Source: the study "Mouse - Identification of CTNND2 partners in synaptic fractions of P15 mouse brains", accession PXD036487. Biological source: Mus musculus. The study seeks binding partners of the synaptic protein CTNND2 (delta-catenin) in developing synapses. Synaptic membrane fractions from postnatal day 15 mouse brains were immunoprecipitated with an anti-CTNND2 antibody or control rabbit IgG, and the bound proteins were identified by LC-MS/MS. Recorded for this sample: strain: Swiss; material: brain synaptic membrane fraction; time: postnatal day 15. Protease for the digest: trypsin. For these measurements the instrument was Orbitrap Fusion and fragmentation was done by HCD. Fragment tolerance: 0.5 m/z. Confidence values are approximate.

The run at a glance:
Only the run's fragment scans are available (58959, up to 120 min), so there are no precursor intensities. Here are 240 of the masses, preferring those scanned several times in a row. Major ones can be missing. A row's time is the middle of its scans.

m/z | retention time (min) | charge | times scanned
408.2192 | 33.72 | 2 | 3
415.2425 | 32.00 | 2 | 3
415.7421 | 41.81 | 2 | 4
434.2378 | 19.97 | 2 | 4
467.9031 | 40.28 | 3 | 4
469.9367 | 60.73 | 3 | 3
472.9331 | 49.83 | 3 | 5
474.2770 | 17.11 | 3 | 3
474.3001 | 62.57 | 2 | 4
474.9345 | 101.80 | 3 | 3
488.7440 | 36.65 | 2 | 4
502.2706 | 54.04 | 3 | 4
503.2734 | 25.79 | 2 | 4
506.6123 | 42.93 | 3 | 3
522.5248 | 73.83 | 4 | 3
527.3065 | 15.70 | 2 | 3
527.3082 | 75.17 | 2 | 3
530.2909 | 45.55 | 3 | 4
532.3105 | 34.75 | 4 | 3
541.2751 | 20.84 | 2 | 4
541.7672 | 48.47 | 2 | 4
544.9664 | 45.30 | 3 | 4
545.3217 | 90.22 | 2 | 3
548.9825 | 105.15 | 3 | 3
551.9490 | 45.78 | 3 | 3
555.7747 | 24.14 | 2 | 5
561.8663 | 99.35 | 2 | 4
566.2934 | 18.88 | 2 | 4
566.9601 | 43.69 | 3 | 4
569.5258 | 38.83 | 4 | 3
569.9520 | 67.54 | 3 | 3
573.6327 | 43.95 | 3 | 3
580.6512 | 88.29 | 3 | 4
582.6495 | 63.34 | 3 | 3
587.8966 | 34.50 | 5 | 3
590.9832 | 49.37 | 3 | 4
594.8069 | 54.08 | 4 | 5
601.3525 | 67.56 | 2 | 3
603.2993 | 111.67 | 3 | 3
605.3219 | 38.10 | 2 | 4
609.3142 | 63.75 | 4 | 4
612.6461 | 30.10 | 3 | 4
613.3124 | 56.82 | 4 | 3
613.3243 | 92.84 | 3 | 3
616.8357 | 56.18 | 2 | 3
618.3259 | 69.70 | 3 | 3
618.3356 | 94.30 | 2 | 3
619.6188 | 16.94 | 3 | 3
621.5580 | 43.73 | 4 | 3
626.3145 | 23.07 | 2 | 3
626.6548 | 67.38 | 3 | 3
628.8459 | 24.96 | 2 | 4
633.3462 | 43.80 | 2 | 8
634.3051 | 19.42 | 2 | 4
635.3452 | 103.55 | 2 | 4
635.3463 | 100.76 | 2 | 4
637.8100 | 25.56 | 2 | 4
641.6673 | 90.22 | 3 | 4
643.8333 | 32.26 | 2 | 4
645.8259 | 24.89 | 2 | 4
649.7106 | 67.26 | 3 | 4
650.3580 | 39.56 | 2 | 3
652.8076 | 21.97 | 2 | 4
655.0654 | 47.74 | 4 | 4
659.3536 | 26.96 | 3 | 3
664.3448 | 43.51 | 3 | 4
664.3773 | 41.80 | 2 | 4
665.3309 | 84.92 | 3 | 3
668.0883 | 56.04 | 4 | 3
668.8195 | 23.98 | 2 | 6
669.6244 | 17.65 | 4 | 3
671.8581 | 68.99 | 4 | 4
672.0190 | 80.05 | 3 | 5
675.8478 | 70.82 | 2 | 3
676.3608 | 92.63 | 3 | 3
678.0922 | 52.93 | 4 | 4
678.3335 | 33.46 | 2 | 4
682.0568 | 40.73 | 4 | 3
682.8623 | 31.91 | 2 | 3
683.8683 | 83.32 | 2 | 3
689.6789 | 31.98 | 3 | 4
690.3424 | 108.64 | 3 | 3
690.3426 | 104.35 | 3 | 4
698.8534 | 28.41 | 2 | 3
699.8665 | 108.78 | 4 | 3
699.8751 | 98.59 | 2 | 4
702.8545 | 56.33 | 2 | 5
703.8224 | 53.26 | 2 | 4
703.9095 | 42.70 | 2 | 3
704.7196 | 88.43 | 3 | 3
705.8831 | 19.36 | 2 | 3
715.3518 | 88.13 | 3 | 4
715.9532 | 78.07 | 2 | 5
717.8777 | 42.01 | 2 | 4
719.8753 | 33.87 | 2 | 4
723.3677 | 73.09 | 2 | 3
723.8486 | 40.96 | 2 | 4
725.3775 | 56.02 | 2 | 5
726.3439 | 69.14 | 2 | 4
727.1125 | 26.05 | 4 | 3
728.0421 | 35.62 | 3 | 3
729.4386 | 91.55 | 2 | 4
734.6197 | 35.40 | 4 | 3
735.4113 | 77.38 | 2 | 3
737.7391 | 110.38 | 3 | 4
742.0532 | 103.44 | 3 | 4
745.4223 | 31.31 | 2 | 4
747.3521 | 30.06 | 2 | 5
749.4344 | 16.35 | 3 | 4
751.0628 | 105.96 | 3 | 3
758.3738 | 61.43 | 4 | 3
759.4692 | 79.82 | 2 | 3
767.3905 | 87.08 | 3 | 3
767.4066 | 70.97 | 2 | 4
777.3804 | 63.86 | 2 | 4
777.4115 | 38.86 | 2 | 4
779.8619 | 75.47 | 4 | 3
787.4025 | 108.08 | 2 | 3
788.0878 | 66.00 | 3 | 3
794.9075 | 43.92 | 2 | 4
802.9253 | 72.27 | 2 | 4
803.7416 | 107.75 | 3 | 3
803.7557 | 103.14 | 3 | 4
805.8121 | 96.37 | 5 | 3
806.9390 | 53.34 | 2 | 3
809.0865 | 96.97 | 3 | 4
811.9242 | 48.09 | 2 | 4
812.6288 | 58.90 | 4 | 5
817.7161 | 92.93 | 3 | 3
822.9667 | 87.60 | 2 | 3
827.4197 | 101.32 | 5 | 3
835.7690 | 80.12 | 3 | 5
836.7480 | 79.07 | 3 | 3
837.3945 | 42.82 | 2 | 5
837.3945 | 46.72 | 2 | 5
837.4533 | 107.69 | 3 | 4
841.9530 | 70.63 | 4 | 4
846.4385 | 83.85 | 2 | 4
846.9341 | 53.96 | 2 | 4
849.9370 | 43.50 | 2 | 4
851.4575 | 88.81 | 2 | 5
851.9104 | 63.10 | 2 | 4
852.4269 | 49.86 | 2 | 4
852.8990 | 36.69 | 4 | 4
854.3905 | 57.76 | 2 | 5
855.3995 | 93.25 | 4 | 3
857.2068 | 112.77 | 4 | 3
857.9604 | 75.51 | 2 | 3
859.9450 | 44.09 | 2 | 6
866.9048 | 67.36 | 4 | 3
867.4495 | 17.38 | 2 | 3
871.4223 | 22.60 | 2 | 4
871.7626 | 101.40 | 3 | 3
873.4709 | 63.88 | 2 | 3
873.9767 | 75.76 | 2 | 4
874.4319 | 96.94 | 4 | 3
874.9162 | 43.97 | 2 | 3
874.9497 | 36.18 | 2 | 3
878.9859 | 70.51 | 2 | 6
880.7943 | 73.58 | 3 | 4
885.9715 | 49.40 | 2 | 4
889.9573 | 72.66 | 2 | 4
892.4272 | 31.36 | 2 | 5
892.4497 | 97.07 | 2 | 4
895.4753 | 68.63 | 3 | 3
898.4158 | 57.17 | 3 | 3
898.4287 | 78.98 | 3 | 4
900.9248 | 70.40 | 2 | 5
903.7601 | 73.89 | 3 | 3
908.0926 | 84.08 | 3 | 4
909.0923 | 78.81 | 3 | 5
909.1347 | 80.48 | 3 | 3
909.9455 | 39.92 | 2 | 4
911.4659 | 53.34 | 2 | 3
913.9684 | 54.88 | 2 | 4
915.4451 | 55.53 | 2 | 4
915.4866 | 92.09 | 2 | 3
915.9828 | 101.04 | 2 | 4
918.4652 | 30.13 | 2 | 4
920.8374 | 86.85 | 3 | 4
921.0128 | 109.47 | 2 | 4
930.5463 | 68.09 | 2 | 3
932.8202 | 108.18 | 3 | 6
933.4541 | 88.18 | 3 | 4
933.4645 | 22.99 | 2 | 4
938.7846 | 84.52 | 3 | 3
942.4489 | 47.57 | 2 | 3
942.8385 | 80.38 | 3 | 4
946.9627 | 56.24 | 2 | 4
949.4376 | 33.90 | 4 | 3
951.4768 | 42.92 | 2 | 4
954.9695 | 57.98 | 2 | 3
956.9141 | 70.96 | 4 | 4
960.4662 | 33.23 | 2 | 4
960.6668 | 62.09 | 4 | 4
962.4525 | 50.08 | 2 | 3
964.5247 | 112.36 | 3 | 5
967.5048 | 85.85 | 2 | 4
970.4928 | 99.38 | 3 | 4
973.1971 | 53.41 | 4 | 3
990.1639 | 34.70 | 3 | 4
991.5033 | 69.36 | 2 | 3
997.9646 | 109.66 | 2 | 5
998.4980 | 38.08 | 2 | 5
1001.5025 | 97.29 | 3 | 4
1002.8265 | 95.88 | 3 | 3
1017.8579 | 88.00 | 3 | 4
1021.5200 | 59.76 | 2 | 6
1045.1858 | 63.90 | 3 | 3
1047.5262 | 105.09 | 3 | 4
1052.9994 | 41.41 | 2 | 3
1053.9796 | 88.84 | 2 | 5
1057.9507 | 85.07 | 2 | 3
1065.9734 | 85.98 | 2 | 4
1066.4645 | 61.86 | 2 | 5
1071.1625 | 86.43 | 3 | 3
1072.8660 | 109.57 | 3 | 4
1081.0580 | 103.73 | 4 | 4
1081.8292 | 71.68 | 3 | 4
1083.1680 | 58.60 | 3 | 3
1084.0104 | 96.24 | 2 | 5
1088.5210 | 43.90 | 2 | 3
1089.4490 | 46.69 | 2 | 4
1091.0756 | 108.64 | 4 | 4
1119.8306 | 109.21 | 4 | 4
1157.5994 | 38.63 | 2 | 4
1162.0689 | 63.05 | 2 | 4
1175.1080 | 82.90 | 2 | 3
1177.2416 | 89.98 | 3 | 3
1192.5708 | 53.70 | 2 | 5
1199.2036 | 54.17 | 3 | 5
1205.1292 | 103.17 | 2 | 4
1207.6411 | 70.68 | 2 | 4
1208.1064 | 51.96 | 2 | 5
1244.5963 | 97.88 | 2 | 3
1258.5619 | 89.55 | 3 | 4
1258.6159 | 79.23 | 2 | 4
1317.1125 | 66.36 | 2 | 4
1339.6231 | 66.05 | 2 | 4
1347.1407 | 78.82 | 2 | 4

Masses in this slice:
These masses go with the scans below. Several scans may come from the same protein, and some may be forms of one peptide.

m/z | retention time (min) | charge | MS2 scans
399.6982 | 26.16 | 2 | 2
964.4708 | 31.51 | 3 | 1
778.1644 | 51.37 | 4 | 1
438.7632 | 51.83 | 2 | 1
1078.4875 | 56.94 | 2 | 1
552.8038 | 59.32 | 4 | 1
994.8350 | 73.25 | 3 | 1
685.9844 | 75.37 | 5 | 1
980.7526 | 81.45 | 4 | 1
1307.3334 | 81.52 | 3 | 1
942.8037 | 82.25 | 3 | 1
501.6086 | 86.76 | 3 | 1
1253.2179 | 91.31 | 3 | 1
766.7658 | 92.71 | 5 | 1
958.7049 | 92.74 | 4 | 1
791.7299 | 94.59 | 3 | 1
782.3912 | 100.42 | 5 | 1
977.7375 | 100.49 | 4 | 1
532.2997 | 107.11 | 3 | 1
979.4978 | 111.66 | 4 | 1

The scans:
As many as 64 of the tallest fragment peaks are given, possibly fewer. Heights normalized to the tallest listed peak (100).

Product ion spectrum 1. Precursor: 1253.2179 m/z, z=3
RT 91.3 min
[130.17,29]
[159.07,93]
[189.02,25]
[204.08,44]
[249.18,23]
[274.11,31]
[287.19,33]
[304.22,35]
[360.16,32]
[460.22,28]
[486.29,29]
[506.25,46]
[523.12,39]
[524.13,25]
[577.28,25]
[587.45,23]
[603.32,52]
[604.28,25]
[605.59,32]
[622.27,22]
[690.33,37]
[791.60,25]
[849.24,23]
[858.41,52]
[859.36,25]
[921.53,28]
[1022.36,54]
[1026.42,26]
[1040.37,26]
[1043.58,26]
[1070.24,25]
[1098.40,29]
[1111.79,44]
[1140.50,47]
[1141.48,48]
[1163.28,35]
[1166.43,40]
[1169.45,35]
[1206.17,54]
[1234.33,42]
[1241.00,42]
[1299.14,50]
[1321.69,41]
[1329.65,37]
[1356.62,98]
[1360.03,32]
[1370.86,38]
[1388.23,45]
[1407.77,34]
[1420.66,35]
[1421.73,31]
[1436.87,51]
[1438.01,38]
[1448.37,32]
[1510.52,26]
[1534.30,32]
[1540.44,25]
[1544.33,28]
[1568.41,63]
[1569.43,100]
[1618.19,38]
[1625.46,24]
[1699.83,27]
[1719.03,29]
Possible peptides: no confident match

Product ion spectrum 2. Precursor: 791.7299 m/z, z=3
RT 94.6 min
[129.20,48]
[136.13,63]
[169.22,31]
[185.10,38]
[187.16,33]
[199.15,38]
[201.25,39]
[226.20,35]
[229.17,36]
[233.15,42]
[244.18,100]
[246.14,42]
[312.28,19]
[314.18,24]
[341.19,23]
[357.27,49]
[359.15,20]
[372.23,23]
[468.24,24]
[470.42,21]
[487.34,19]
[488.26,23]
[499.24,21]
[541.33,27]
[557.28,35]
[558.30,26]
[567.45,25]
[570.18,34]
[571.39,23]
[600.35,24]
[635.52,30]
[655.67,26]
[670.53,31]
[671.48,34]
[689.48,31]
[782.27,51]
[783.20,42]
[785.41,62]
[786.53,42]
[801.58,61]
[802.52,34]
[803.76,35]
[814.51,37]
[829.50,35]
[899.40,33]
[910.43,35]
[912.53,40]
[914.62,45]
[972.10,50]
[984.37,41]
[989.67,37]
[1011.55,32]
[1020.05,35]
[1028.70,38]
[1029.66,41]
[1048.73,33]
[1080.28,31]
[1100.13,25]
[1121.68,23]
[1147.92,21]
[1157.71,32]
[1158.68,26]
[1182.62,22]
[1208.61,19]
Possible peptides:
1. MNLEEQSQQQENLMLSILPK [99%]
Protein: Adenylate cyclase type 3 (Adcy3, Q8VHH7)
Peak labels:
226.20,y2-H2O
244.18,y2
246.14,b2
341.19,b3-H2O
357.27,y3
359.15,b3
470.42,y4
488.26,b4
557.28,y5
670.53,y6
801.58,y7
802.52,y7 isotope
914.62,y8
1028.70,y9
1121.68,y19++
1157.71,y10
1158.68,y10 isotope

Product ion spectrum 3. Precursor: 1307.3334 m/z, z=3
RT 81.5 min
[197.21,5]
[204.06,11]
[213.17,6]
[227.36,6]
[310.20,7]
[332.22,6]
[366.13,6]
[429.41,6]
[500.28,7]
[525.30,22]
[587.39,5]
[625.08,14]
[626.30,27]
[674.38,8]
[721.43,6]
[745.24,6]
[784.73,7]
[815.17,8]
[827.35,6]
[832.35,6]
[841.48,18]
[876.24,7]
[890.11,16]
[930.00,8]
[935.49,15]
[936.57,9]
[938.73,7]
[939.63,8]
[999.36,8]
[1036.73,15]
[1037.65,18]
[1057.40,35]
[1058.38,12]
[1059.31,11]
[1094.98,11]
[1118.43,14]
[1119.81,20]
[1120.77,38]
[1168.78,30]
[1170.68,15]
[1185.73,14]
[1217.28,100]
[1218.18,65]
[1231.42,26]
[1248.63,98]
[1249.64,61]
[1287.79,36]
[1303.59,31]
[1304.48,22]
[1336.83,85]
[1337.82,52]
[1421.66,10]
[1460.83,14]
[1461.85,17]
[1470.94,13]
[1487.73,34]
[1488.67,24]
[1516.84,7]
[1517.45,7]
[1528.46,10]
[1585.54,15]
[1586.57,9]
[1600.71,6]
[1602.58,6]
Possible peptides:
1. IPQEPRPSPEGDPSPPPPPTPMSALVPDTPPDTPPALK [90%]
Protein: MAP7 domain-containing protein 1 (Map7d1, A2AJI0)
Peak labels:
525.30,y5
625.08,y12++
626.30,y6
674.38,y13++
721.43,b6
841.48,b16++
890.11,b17++
935.49,y9
936.57,y9 isotope
938.73,b18++
1037.65,b20++
1168.78,y23++
1217.28,y24++
1248.63,y12
1249.64,y12 isotope
1303.59,b12
1304.48,b12 isotope
1336.83,b26++
1460.83,y14
1487.73,b14
1488.67,b14 isotope

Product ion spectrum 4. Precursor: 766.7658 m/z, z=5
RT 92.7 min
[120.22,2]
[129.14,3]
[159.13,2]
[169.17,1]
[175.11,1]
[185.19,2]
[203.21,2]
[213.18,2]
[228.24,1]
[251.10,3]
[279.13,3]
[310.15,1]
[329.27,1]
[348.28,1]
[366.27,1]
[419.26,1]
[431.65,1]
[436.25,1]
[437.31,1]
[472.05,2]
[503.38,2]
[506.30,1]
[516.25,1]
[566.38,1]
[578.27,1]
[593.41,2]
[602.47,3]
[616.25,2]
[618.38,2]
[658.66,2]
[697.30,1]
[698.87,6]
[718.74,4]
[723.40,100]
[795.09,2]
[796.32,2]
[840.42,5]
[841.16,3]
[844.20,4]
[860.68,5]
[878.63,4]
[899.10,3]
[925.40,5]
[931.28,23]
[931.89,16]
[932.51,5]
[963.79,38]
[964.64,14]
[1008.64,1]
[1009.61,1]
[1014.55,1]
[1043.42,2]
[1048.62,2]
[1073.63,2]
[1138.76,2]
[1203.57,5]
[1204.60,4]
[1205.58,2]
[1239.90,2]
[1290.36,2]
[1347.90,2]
Possible peptides:
1. FMVQSMFAPPDTSDMEAVWKEAKPEDLMDSKLR [99%]
Protein: Vesicle-associated membrane protein-associated protein B (Vapb, Q9QY76)
Peak labels:
251.10,a2
279.13,b2
503.38,y4
602.47,y10++
860.68,y22+++
931.28,y24+++
963.79,y25+++
1203.57,y10
1204.60,y10 isotope

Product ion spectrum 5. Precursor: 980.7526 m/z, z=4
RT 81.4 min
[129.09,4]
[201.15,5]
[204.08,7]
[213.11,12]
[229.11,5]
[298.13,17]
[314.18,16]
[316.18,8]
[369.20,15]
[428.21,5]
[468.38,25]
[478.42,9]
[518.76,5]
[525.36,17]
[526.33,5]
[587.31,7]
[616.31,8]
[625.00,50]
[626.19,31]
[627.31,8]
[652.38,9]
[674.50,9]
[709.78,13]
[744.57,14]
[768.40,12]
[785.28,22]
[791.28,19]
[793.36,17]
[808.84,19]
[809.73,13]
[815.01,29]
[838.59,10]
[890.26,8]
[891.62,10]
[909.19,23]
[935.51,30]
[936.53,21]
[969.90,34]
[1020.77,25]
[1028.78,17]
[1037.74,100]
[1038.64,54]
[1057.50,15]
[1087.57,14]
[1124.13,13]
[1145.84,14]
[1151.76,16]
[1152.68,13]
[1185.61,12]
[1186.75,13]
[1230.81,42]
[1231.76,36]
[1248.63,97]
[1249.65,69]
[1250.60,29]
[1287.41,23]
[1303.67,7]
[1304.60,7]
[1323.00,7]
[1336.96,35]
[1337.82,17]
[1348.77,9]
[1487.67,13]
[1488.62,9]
The same neutral mass as scan 3, at another charge and at about the same time. Shared peaks include scan 3's b17++, b20++, b26++, y5, y9, y12, y12++ and y13++.
Possible peptides:
1. IPQEPRPSPEGDPSPPPPPTPMSALVPDTPPDTPPALK [90%]
Protein: MAP7 domain-containing protein 1 (Map7d1, A2AJI0)
Peak labels:
129.09,y1-H2O
314.18,y3-NH3 or y6++
428.21,y4
468.38,y9++ or b4
518.76,y10++
525.36,y5
526.33,y5 isotope
625.00,y12++
652.38,b12++
674.50,y13++
744.57,b14++
793.36,b15++
838.59,y8
890.26,b17++
935.51,y9
936.53,y9 isotope
1037.74,b20++
1151.76,b22++ or y34+++
1230.81,b24++
1248.63,y12
1249.65,y12 isotope
1287.41,b25++
1303.67,b12
1304.60,b12 isotope
1336.96,b26++
1487.67,b14
1488.62,b14 isotope

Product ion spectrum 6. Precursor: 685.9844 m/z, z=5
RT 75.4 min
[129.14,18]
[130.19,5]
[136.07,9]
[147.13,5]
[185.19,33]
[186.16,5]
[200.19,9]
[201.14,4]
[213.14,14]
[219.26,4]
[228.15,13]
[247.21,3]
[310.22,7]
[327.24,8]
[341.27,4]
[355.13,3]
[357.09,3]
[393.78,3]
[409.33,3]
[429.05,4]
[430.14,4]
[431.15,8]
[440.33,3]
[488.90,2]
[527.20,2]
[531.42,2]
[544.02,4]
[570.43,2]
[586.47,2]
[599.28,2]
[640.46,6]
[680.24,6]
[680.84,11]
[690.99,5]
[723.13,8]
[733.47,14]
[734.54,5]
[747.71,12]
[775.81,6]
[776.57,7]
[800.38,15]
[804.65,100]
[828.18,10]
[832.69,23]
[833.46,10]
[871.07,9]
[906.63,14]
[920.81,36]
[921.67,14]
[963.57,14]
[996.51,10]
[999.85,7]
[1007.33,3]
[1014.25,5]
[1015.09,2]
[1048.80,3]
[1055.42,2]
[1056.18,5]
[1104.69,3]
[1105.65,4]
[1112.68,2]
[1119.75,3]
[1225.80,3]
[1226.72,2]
Possible peptides:
1. VLNIVKPNVGHFRELYESILQKDPQVVYK [99%]
Protein: Phosphatidate cytidylyltransferase, mitochondrial (Tamm41, Q3TUH1)
Peak labels:
129.14,y1-H2O
136.07,Y immonium
147.13,y1
185.19,a2
213.14,b2
327.24,b3
409.33,y3
440.33,b4
733.47,y6
734.54,y6 isotope
920.81,y23+++
963.57,y24+++
1048.80,b18++
1104.69,y9

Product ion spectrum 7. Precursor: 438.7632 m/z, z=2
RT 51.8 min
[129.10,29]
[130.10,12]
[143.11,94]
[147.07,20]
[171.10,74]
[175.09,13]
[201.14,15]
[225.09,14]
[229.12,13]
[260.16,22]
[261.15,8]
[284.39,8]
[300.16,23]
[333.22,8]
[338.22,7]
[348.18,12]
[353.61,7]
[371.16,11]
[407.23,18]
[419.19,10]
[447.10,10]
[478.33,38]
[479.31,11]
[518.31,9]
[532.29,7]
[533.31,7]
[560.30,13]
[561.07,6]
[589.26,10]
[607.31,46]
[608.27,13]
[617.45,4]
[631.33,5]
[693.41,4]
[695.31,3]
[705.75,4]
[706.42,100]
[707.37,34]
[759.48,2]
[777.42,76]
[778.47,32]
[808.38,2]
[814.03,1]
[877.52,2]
Possible peptides:
1. VAVEAFLK [99%]
Protein: Phosphatidylinositol polyphosphate 5-phosphatase type IV (Inpp5e, Q9JII1)
Peak labels:
129.10,y1-H2O
143.11,a2
147.07,y1
171.10,b2
260.16,y2
353.61,y6++
371.16,a4
407.23,y3
478.33,y4
479.31,y4 isotope
589.26,y5-H2O or a6
607.31,y5
608.27,y5 isotope
617.45,b6
706.42,y6
707.37,y6 isotope
759.48,y7-H2O
777.42,y7
778.47,y7 isotope

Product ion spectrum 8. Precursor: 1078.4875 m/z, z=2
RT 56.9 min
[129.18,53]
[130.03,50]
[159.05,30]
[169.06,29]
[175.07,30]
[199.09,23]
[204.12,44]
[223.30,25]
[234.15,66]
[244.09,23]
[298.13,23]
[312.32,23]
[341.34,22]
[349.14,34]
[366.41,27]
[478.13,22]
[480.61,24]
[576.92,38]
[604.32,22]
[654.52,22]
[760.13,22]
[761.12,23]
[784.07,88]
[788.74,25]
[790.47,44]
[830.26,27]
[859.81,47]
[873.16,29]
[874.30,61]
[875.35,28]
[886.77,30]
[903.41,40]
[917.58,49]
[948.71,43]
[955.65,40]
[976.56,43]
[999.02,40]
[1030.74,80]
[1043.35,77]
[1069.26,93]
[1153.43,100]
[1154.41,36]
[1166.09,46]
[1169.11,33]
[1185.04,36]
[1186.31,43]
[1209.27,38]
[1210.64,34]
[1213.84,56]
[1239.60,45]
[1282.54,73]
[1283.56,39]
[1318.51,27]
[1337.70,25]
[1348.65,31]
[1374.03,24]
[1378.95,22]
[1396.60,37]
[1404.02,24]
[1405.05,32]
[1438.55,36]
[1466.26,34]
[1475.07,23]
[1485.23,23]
Possible peptides:
1. LLDRFDYDDEPEAVEDSK [90%]
Protein: SR-related and CTD-associated factor 4 (Scaf4, Q7TSH6)
Peak labels:
129.18,y1-H2O
199.09,a2
234.15,y2
349.14,y3
478.13,y4
760.13,b6 or y7-NH3
790.47,b13++
830.26,y14++
874.30,y8
875.35,y8 isotope
1069.26,prec-H2O++
1153.43,b9
1154.41,b9 isotope
1282.54,b10
1283.56,b10 isotope
1396.60,y12

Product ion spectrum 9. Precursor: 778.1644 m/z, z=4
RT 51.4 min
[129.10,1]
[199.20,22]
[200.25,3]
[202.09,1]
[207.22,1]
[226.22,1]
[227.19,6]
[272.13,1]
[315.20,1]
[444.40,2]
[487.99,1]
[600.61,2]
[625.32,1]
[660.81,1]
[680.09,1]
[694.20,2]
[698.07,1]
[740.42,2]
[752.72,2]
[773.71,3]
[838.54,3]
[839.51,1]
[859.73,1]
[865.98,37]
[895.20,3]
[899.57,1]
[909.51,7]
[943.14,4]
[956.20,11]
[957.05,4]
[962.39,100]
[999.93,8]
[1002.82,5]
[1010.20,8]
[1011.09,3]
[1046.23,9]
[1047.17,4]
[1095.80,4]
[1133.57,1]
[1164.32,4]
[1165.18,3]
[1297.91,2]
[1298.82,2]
Possible peptides:
1. LIGTMPGIHVSPEQQQQQLHSLREQVR [90%]
Protein: Mediator of RNA polymerase II transcription subunit 9 (Med9, Q8VCS6)
Peak labels:
199.20,a2
227.19,b2
444.40,y7++
773.71,prec-H2O++++
909.51,y23+++
943.14,y24+++
956.20,y25-H2O+++ or y25-NH3+++
1002.82,y16++
1046.23,y17++
1095.80,y18++
1164.32,y19++
1297.91,y22++

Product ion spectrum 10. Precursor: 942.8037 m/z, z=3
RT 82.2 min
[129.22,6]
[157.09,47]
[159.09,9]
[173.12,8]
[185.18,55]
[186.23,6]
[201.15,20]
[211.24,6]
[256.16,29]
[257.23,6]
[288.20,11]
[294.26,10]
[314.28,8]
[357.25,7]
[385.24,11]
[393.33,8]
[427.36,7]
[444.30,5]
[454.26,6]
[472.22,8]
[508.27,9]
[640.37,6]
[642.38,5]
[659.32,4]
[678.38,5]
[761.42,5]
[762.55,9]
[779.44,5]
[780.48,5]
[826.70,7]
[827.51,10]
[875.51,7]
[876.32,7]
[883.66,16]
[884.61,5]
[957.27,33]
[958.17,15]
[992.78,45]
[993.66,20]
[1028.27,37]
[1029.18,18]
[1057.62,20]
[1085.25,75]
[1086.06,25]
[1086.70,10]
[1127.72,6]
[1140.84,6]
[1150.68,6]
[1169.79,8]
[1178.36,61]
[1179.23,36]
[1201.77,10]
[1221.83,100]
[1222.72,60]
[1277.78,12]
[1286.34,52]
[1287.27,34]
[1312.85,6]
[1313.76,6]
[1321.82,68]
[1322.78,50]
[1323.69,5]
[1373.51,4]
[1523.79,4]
Possible peptides:
1. ALAESWNAAFLESSAKENQTAVDVFK [99%]
Protein: GTP-binding protein Rheb (Rheb, Q921J2)
Peak labels:
129.22,y1-H2O
157.09,a2
159.09,W immonium
185.18,b2
256.16,b3
294.26,y2
357.25,a4
385.24,b4
393.33,y3
444.30,a5
472.22,b5
508.27,y4
640.37,b6-H2O
678.38,y6
761.42,y7-H2O
762.55,y14++
779.44,y7
883.66,y16++
957.27,y17++
992.78,y18++
1028.27,y19++
1085.25,y20++
1150.68,y10
1178.36,y21++
1221.83,y22++
1286.34,y23++
1312.85,y24-H2O++
1321.82,y24++
1523.79,y14

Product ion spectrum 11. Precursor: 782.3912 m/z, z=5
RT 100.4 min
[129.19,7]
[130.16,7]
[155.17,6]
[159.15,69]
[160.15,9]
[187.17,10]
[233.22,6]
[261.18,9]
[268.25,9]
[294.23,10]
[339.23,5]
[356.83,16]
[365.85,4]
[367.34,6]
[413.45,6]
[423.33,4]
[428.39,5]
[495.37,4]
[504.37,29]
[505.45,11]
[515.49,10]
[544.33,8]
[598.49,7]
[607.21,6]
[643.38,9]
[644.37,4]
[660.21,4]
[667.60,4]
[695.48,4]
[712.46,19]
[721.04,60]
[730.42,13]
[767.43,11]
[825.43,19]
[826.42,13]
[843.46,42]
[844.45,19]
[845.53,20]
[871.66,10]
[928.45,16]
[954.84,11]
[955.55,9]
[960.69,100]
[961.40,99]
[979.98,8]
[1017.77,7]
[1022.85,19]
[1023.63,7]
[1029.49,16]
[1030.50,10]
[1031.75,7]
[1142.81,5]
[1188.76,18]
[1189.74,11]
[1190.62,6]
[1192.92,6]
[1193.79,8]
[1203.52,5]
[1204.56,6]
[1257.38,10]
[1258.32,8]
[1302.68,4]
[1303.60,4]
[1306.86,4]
Possible peptides:
1. HGVSYVSLWPGLVQTEMVKEFMAKEDTPEDPLFK [90%]
Protein: Dehydrogenase/reductase SDR family member 1 (Dhrs1, Q99L04)
Peak labels:
129.19,y1-H2O
130.16,y1-NH3
159.15,W immonium
294.23,y2 or b3
423.33,y7++
504.37,y4
505.45,y4 isotope
515.49,b9++
544.33,b5
643.38,b6
644.37,b6 isotope
695.48,y12++
712.46,b7-H2O
730.42,b7
825.43,b8-H2O
826.42,b8-H2O isotope
843.46,b8
844.45,b8 isotope
845.53,y7
871.66,y22+++
928.45,y24+++ or y8-H2O
960.69,y25+++
1022.85,y26+++
1029.49,b9
1030.50,b9 isotope
1142.81,y19++
1257.38,y21++
1306.86,y22++

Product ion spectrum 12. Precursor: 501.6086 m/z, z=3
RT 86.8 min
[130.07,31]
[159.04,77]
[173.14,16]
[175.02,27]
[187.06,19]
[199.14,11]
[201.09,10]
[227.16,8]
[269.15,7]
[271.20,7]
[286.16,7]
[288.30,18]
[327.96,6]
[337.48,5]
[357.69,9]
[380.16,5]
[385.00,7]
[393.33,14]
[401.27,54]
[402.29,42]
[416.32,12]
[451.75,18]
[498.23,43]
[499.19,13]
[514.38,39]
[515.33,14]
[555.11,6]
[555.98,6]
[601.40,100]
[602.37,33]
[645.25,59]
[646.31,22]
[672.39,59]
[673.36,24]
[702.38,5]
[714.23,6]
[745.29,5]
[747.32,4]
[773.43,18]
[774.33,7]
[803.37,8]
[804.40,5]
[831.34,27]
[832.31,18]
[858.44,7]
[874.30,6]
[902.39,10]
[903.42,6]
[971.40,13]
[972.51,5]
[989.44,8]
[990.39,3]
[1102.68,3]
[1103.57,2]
Possible peptides:
1. ERPDFWASLLLR [99%]
Protein: Leucine-rich repeat-containing protein 75A (Lrrc75a, Q7TSF4)
Peak labels:
159.04,W immonium
175.02,y1
201.09,y3++
269.15,b2-NH3
271.20,y2-NH3
286.16,b2
288.30,y2
401.27,y3
416.32,b6++
451.75,b7++
498.23,b4
499.19,b4 isotope
514.38,y4
515.33,y4 isotope
601.40,y5
602.37,y5 isotope
645.25,b5
646.31,b5 isotope
672.39,y6
673.36,y6 isotope
831.34,b6
832.31,b6 isotope
858.44,y7
902.39,b7
903.42,b7 isotope
971.40,b8-H2O
972.51,b8-H2O isotope
989.44,b8
990.39,b8 isotope

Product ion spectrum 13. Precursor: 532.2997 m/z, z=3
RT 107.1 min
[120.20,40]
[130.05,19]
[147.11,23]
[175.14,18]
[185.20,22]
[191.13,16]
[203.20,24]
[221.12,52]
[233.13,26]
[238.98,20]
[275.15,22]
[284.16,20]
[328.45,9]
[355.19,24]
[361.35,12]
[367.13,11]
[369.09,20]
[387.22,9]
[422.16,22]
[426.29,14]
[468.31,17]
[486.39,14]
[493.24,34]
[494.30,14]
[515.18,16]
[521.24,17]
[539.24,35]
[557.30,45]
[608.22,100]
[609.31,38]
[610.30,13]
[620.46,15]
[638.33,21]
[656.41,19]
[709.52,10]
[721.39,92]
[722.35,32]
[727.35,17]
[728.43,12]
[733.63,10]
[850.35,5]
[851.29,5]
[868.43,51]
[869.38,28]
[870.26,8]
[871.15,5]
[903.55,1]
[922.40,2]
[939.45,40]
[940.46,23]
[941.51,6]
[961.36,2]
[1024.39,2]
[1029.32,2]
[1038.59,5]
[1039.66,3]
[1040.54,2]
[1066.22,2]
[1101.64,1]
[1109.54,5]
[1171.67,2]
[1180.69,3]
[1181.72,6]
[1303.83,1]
Possible peptides:
1. TTVLAAVAFLDAFQK [99%]
Protein: Protein MTSS 2 (Mtss2, Q6P9S0)
Peak labels:
120.20,F immonium
130.05,y1-NH3
147.11,y1
175.14,a2
203.20,b2
275.15,y2
284.16,b3-H2O
355.19,b8-H2O++
361.35,y6++
387.22,a4
422.16,y3
468.31,b5-H2O
486.39,b5
493.24,y4
539.24,b6-H2O
557.30,b6
608.22,y5
609.31,y5 isotope
638.33,b7-H2O or y12-H2O++
656.41,b7
721.39,y6
722.35,y6 isotope
727.35,b8
850.35,y7-H2O
868.43,y7
869.38,y7 isotope
922.40,y8-NH3
939.45,y8
940.46,y8 isotope
1038.59,y9
1039.66,y9 isotope
1109.54,y10
1180.69,y11

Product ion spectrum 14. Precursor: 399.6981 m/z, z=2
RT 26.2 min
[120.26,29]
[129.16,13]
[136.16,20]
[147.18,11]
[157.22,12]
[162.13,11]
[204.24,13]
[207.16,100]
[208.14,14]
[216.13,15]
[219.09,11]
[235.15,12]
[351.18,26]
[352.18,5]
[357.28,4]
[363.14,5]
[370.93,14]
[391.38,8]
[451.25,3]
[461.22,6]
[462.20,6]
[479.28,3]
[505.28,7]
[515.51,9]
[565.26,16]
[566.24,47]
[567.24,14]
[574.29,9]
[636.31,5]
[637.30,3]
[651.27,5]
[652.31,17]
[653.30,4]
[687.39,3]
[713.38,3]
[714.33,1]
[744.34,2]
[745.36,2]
Possible peptides: unknown

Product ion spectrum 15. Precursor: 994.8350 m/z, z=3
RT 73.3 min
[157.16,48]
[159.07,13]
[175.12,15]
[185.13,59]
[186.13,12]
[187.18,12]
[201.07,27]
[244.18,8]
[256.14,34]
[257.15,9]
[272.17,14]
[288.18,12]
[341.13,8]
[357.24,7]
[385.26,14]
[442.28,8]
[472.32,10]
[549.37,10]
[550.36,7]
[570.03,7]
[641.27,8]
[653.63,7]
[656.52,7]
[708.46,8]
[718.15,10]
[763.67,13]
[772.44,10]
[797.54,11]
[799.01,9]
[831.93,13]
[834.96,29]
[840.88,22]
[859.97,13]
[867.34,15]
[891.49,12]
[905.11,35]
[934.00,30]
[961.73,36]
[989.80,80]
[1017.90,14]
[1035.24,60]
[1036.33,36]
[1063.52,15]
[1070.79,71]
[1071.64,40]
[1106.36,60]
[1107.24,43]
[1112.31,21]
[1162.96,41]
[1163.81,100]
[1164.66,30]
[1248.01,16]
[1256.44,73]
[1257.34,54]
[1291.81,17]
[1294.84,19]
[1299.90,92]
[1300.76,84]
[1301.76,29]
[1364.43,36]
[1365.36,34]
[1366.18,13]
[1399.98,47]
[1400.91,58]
Against scan 10, the neutral mass is about 156.09 Da heavier. The peaks in common include scan 10's b2, b3, b4 and b5. Shifted by that mass, divided by the ion's charge: scan 10's y3 to 549.37 (y4 here), y14++ to 840.88 (y15++ here), y16++ to 961.73 (y17++ here), y17++ to 1035.24 (y18++ here), y18++ to 1070.79 (y19++ here).
Possible peptides:
1. ALAESWNAAFLESSAKENQTAVDVFKR [99%]
Protein: GTP-binding protein Rheb (Rheb, Q921J2)
Peak labels:
157.16,a2
159.07,W immonium
175.12,y1
185.13,b2
256.14,b3
357.24,a4
385.26,b4
472.32,b5
549.37,y4
653.63,y11++
718.15,y12++
763.67,y6
772.44,b7
840.88,y15++
905.11,y16++
961.73,y17++
1035.24,y18++
1063.52,y9
1070.79,y19++
1106.36,y20++
1162.96,y21++
1256.44,y22++
1299.90,y23++
1364.43,y24++
1399.98,y25++

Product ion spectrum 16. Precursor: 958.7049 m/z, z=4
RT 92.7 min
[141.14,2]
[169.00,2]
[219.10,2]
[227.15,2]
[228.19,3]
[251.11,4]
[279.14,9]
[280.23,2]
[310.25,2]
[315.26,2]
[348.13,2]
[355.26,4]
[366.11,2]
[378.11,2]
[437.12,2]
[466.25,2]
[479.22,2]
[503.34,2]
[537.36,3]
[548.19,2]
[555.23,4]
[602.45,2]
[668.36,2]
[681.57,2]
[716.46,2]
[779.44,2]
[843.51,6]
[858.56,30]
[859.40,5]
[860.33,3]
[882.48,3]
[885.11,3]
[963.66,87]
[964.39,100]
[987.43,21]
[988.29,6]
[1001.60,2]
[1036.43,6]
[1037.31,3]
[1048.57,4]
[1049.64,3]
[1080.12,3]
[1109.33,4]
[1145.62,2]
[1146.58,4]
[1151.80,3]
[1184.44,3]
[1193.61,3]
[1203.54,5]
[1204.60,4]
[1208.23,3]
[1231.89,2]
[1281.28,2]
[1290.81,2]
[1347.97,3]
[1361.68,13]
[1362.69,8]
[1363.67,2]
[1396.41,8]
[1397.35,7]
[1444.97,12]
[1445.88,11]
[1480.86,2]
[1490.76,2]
Possible peptides:
1. FMVQSMFAPPDTSDMEAVWKEAKPEDLMDSKLR picked at isotope +2 [85%]
Protein: Vesicle-associated membrane protein-associated protein B (Vapb, Q9QY76)
Peak labels:
251.11,a2
279.14,b2
378.11,b3
503.34,y4
602.45,y10++
963.66,y25+++
964.39,y16-H2O++ or y16-NH3++
987.43,y26+++
1203.54,y10
1204.60,y10 isotope
1281.28,y22-H2O++
1347.97,y23++
1396.41,y24++
1444.97,y25++

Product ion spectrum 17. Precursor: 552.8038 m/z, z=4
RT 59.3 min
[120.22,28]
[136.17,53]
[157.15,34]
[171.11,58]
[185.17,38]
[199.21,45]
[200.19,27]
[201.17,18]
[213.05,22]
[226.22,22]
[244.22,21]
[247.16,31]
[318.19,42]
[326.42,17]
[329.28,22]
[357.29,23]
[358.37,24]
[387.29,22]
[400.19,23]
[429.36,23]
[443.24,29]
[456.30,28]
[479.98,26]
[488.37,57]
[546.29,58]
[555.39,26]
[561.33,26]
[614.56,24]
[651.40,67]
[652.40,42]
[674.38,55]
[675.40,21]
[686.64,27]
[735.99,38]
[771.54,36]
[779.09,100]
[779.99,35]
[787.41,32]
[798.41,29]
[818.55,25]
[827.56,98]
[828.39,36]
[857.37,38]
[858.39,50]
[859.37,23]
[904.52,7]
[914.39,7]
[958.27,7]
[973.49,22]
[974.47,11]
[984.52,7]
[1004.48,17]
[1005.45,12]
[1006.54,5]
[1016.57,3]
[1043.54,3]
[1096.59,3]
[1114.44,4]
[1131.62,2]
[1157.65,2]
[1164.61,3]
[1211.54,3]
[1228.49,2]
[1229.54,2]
Possible peptides: unassigned

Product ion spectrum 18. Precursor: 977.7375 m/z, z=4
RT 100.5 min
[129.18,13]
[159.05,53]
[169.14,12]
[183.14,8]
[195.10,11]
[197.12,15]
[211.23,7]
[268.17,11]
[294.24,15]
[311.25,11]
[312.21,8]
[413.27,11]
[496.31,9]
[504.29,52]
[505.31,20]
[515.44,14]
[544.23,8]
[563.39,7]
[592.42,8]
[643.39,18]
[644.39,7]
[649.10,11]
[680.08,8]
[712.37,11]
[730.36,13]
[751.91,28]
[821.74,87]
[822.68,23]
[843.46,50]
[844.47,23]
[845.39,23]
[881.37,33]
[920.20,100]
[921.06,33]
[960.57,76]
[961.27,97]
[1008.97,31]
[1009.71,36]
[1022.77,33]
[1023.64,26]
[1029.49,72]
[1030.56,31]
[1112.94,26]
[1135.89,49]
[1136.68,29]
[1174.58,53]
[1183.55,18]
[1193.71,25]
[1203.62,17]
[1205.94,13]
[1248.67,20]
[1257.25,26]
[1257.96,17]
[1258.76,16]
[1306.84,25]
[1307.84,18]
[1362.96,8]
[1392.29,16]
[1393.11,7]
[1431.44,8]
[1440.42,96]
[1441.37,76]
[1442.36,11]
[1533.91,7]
The same neutral mass as scan 11, at another charge and at about the same time. Shared peaks include scan 11's b9, b9++, y4, y7, y21++, y22++, y25+++ and y26+++.
Possible peptides:
1. HGVSYVSLWPGLVQTEMVKEFMAKEDTPEDPLFK [90%]
Protein: Dehydrogenase/reductase SDR family member 1 (Dhrs1, Q99L04)
Peak labels:
129.18,y1-H2O
159.05,W immonium
195.10,b2
294.24,y2 or b3
504.29,y4
505.31,y4 isotope
515.44,b9++
544.23,b5
592.42,b11++
643.39,b6
644.39,b6 isotope
649.10,b12++
712.37,b7-H2O
730.36,b7
843.46,b8
844.47,b8 isotope
845.39,y7
960.57,y25+++
1022.77,y26+++
1029.49,b9
1030.56,b9 isotope
1135.89,b30+++
1183.55,b11
1205.94,y31+++ or b32+++
1257.25,y21++
1257.96,y33+++
1306.84,y22++
1362.96,y23++
1440.42,y25++

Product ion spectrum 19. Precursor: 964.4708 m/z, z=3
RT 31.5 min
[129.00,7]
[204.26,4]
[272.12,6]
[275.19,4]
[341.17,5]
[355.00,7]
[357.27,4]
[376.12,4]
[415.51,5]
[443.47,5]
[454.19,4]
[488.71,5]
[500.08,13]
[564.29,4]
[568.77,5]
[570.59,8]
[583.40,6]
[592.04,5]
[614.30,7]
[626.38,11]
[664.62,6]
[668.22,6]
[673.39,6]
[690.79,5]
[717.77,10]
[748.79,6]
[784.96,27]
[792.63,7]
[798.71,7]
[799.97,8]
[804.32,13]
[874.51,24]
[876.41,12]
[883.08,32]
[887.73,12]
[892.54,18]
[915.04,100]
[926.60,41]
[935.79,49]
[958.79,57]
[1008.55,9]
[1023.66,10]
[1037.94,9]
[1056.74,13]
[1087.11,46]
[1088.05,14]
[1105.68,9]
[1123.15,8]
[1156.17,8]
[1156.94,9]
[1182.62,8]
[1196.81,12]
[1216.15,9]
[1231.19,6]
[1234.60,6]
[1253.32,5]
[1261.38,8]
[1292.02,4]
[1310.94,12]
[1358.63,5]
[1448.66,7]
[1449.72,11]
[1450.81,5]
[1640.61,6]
Possible peptides:
1. DRVEHLRDTEPGPTGGGTVGSSGEEVPR [90%]
Protein: Protein MTSS 2 (Mtss2, Q6P9S0)
Peak labels:
500.08,b4 or y4
626.38,b10++ or b18+++
668.22,y6-H2O
874.51,y26+++ or b26+++
876.41,y19-H2O++
887.73,b17++
926.60,y27+++
935.79,y20++
958.79,prec-H2O+++
1105.68,b9-NH3
1123.15,b23-H2O++
1196.81,y24++ or b24++
1234.60,b10-NH3
1310.94,y26++ or b26++
1640.61,y18

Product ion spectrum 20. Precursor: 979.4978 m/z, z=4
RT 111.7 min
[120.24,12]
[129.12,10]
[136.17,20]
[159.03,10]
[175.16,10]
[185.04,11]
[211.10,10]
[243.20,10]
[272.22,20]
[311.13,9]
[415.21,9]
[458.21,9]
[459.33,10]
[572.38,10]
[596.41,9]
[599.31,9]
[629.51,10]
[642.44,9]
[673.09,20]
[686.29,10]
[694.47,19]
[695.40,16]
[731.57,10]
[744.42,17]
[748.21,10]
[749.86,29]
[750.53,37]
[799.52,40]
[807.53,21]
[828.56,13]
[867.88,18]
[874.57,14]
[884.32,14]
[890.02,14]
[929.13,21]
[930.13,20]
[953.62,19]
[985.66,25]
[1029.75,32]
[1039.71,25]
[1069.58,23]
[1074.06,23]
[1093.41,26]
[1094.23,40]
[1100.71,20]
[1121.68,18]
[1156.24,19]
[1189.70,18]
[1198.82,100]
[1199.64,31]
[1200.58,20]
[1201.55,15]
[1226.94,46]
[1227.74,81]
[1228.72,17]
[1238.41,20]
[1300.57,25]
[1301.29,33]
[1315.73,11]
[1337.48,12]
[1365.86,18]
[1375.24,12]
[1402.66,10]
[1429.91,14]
Possible peptides:
1. TTQQDVASLLEEFGPIESINMIPPRGCAYIVMVHR [90%]
Protein: SR-related and CTD-associated factor 4 (Scaf4, Q7TSH6)
Peak labels:
120.24,F immonium
136.17,Y immonium
175.16,y1
185.04,b2-H2O
459.33,b4 or y7++
744.42,b7
749.86,y13++
799.52,y21+++
929.13,y16++
953.62,y25+++
985.66,y17++
1093.41,y19++
1198.82,y21++
1226.94,y22++
1238.41,y33+++
1300.57,y23++
1315.73,b12
1375.24,b25-H2O++
1429.91,y25++

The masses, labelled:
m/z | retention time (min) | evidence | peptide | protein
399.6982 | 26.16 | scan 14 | unlabelled | -
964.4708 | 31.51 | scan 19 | DRVEHLRDTEPGPTGGGTVGSSGEEVPR | Mtss2
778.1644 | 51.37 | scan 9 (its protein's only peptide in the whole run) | LIGTMPGIHVSPEQQQQQLHSLREQVR | Med9 (rests on one peptide)
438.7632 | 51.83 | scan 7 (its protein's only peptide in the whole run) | VAVEAFLK | Inpp5e (rests on one peptide)
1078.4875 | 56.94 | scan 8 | LLDRFDYDDEPEAVEDSK | Scaf4
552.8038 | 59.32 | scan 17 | unlabelled | -
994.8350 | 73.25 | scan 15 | ALAESWNAAFLESSAKENQTAVDVFKR | Rheb
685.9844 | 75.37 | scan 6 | VLNIVKPNVGHFRELYESILQKDPQVVYK | Tamm41
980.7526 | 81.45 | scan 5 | IPQEPRPSPEGDPSPPPPPTPMSALVPDTPPDTPPALK | Map7d1
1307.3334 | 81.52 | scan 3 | IPQEPRPSPEGDPSPPPPPTPMSALVPDTPPDTPPALK | Map7d1
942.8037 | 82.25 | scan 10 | ALAESWNAAFLESSAKENQTAVDVFK | Rheb
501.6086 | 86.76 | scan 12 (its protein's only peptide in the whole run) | ERPDFWASLLLR | Lrrc75a (rests on one peptide)
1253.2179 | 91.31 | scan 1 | unlabelled | -
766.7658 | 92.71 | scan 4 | FMVQSMFAPPDTSDMEAVWKEAKPEDLMDSKLR | Vapb
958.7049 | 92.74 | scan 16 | FMVQSMFAPPDTSDMEAVWKEAKPEDLMDSKLR picked at isotope +2 | Vapb
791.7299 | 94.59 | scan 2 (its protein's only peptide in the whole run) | MNLEEQSQQQENLMLSILPK | Adcy3 (rests on one peptide)
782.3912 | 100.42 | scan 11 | HGVSYVSLWPGLVQTEMVKEFMAKEDTPEDPLFK | Dhrs1
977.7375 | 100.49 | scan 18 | HGVSYVSLWPGLVQTEMVKEFMAKEDTPEDPLFK | Dhrs1
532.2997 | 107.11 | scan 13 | TTVLAAVAFLDAFQK | Mtss2
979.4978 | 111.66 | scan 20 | TTQQDVASLLEEFGPIESINMIPPRGCAYIVMVHR | Scaf4

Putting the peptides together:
- Scans 8 and 20: 2 peptides of SR-related and CTD-associated factor 4 (Scaf4, Q7TSH6). These scans cover residues 251-268 and 580-614 of its 1183 residues.
- Scans 10 and 15: 2 peptides of GTP-binding protein Rheb (Rheb, Q921J2). These scans cover residues 136-162 of its 184 residues.
- Scans 13 and 19: 2 peptides of Protein MTSS 2 (Mtss2, Q6P9S0). These scans cover residues 45-59 and 360-387 of its 715 residues.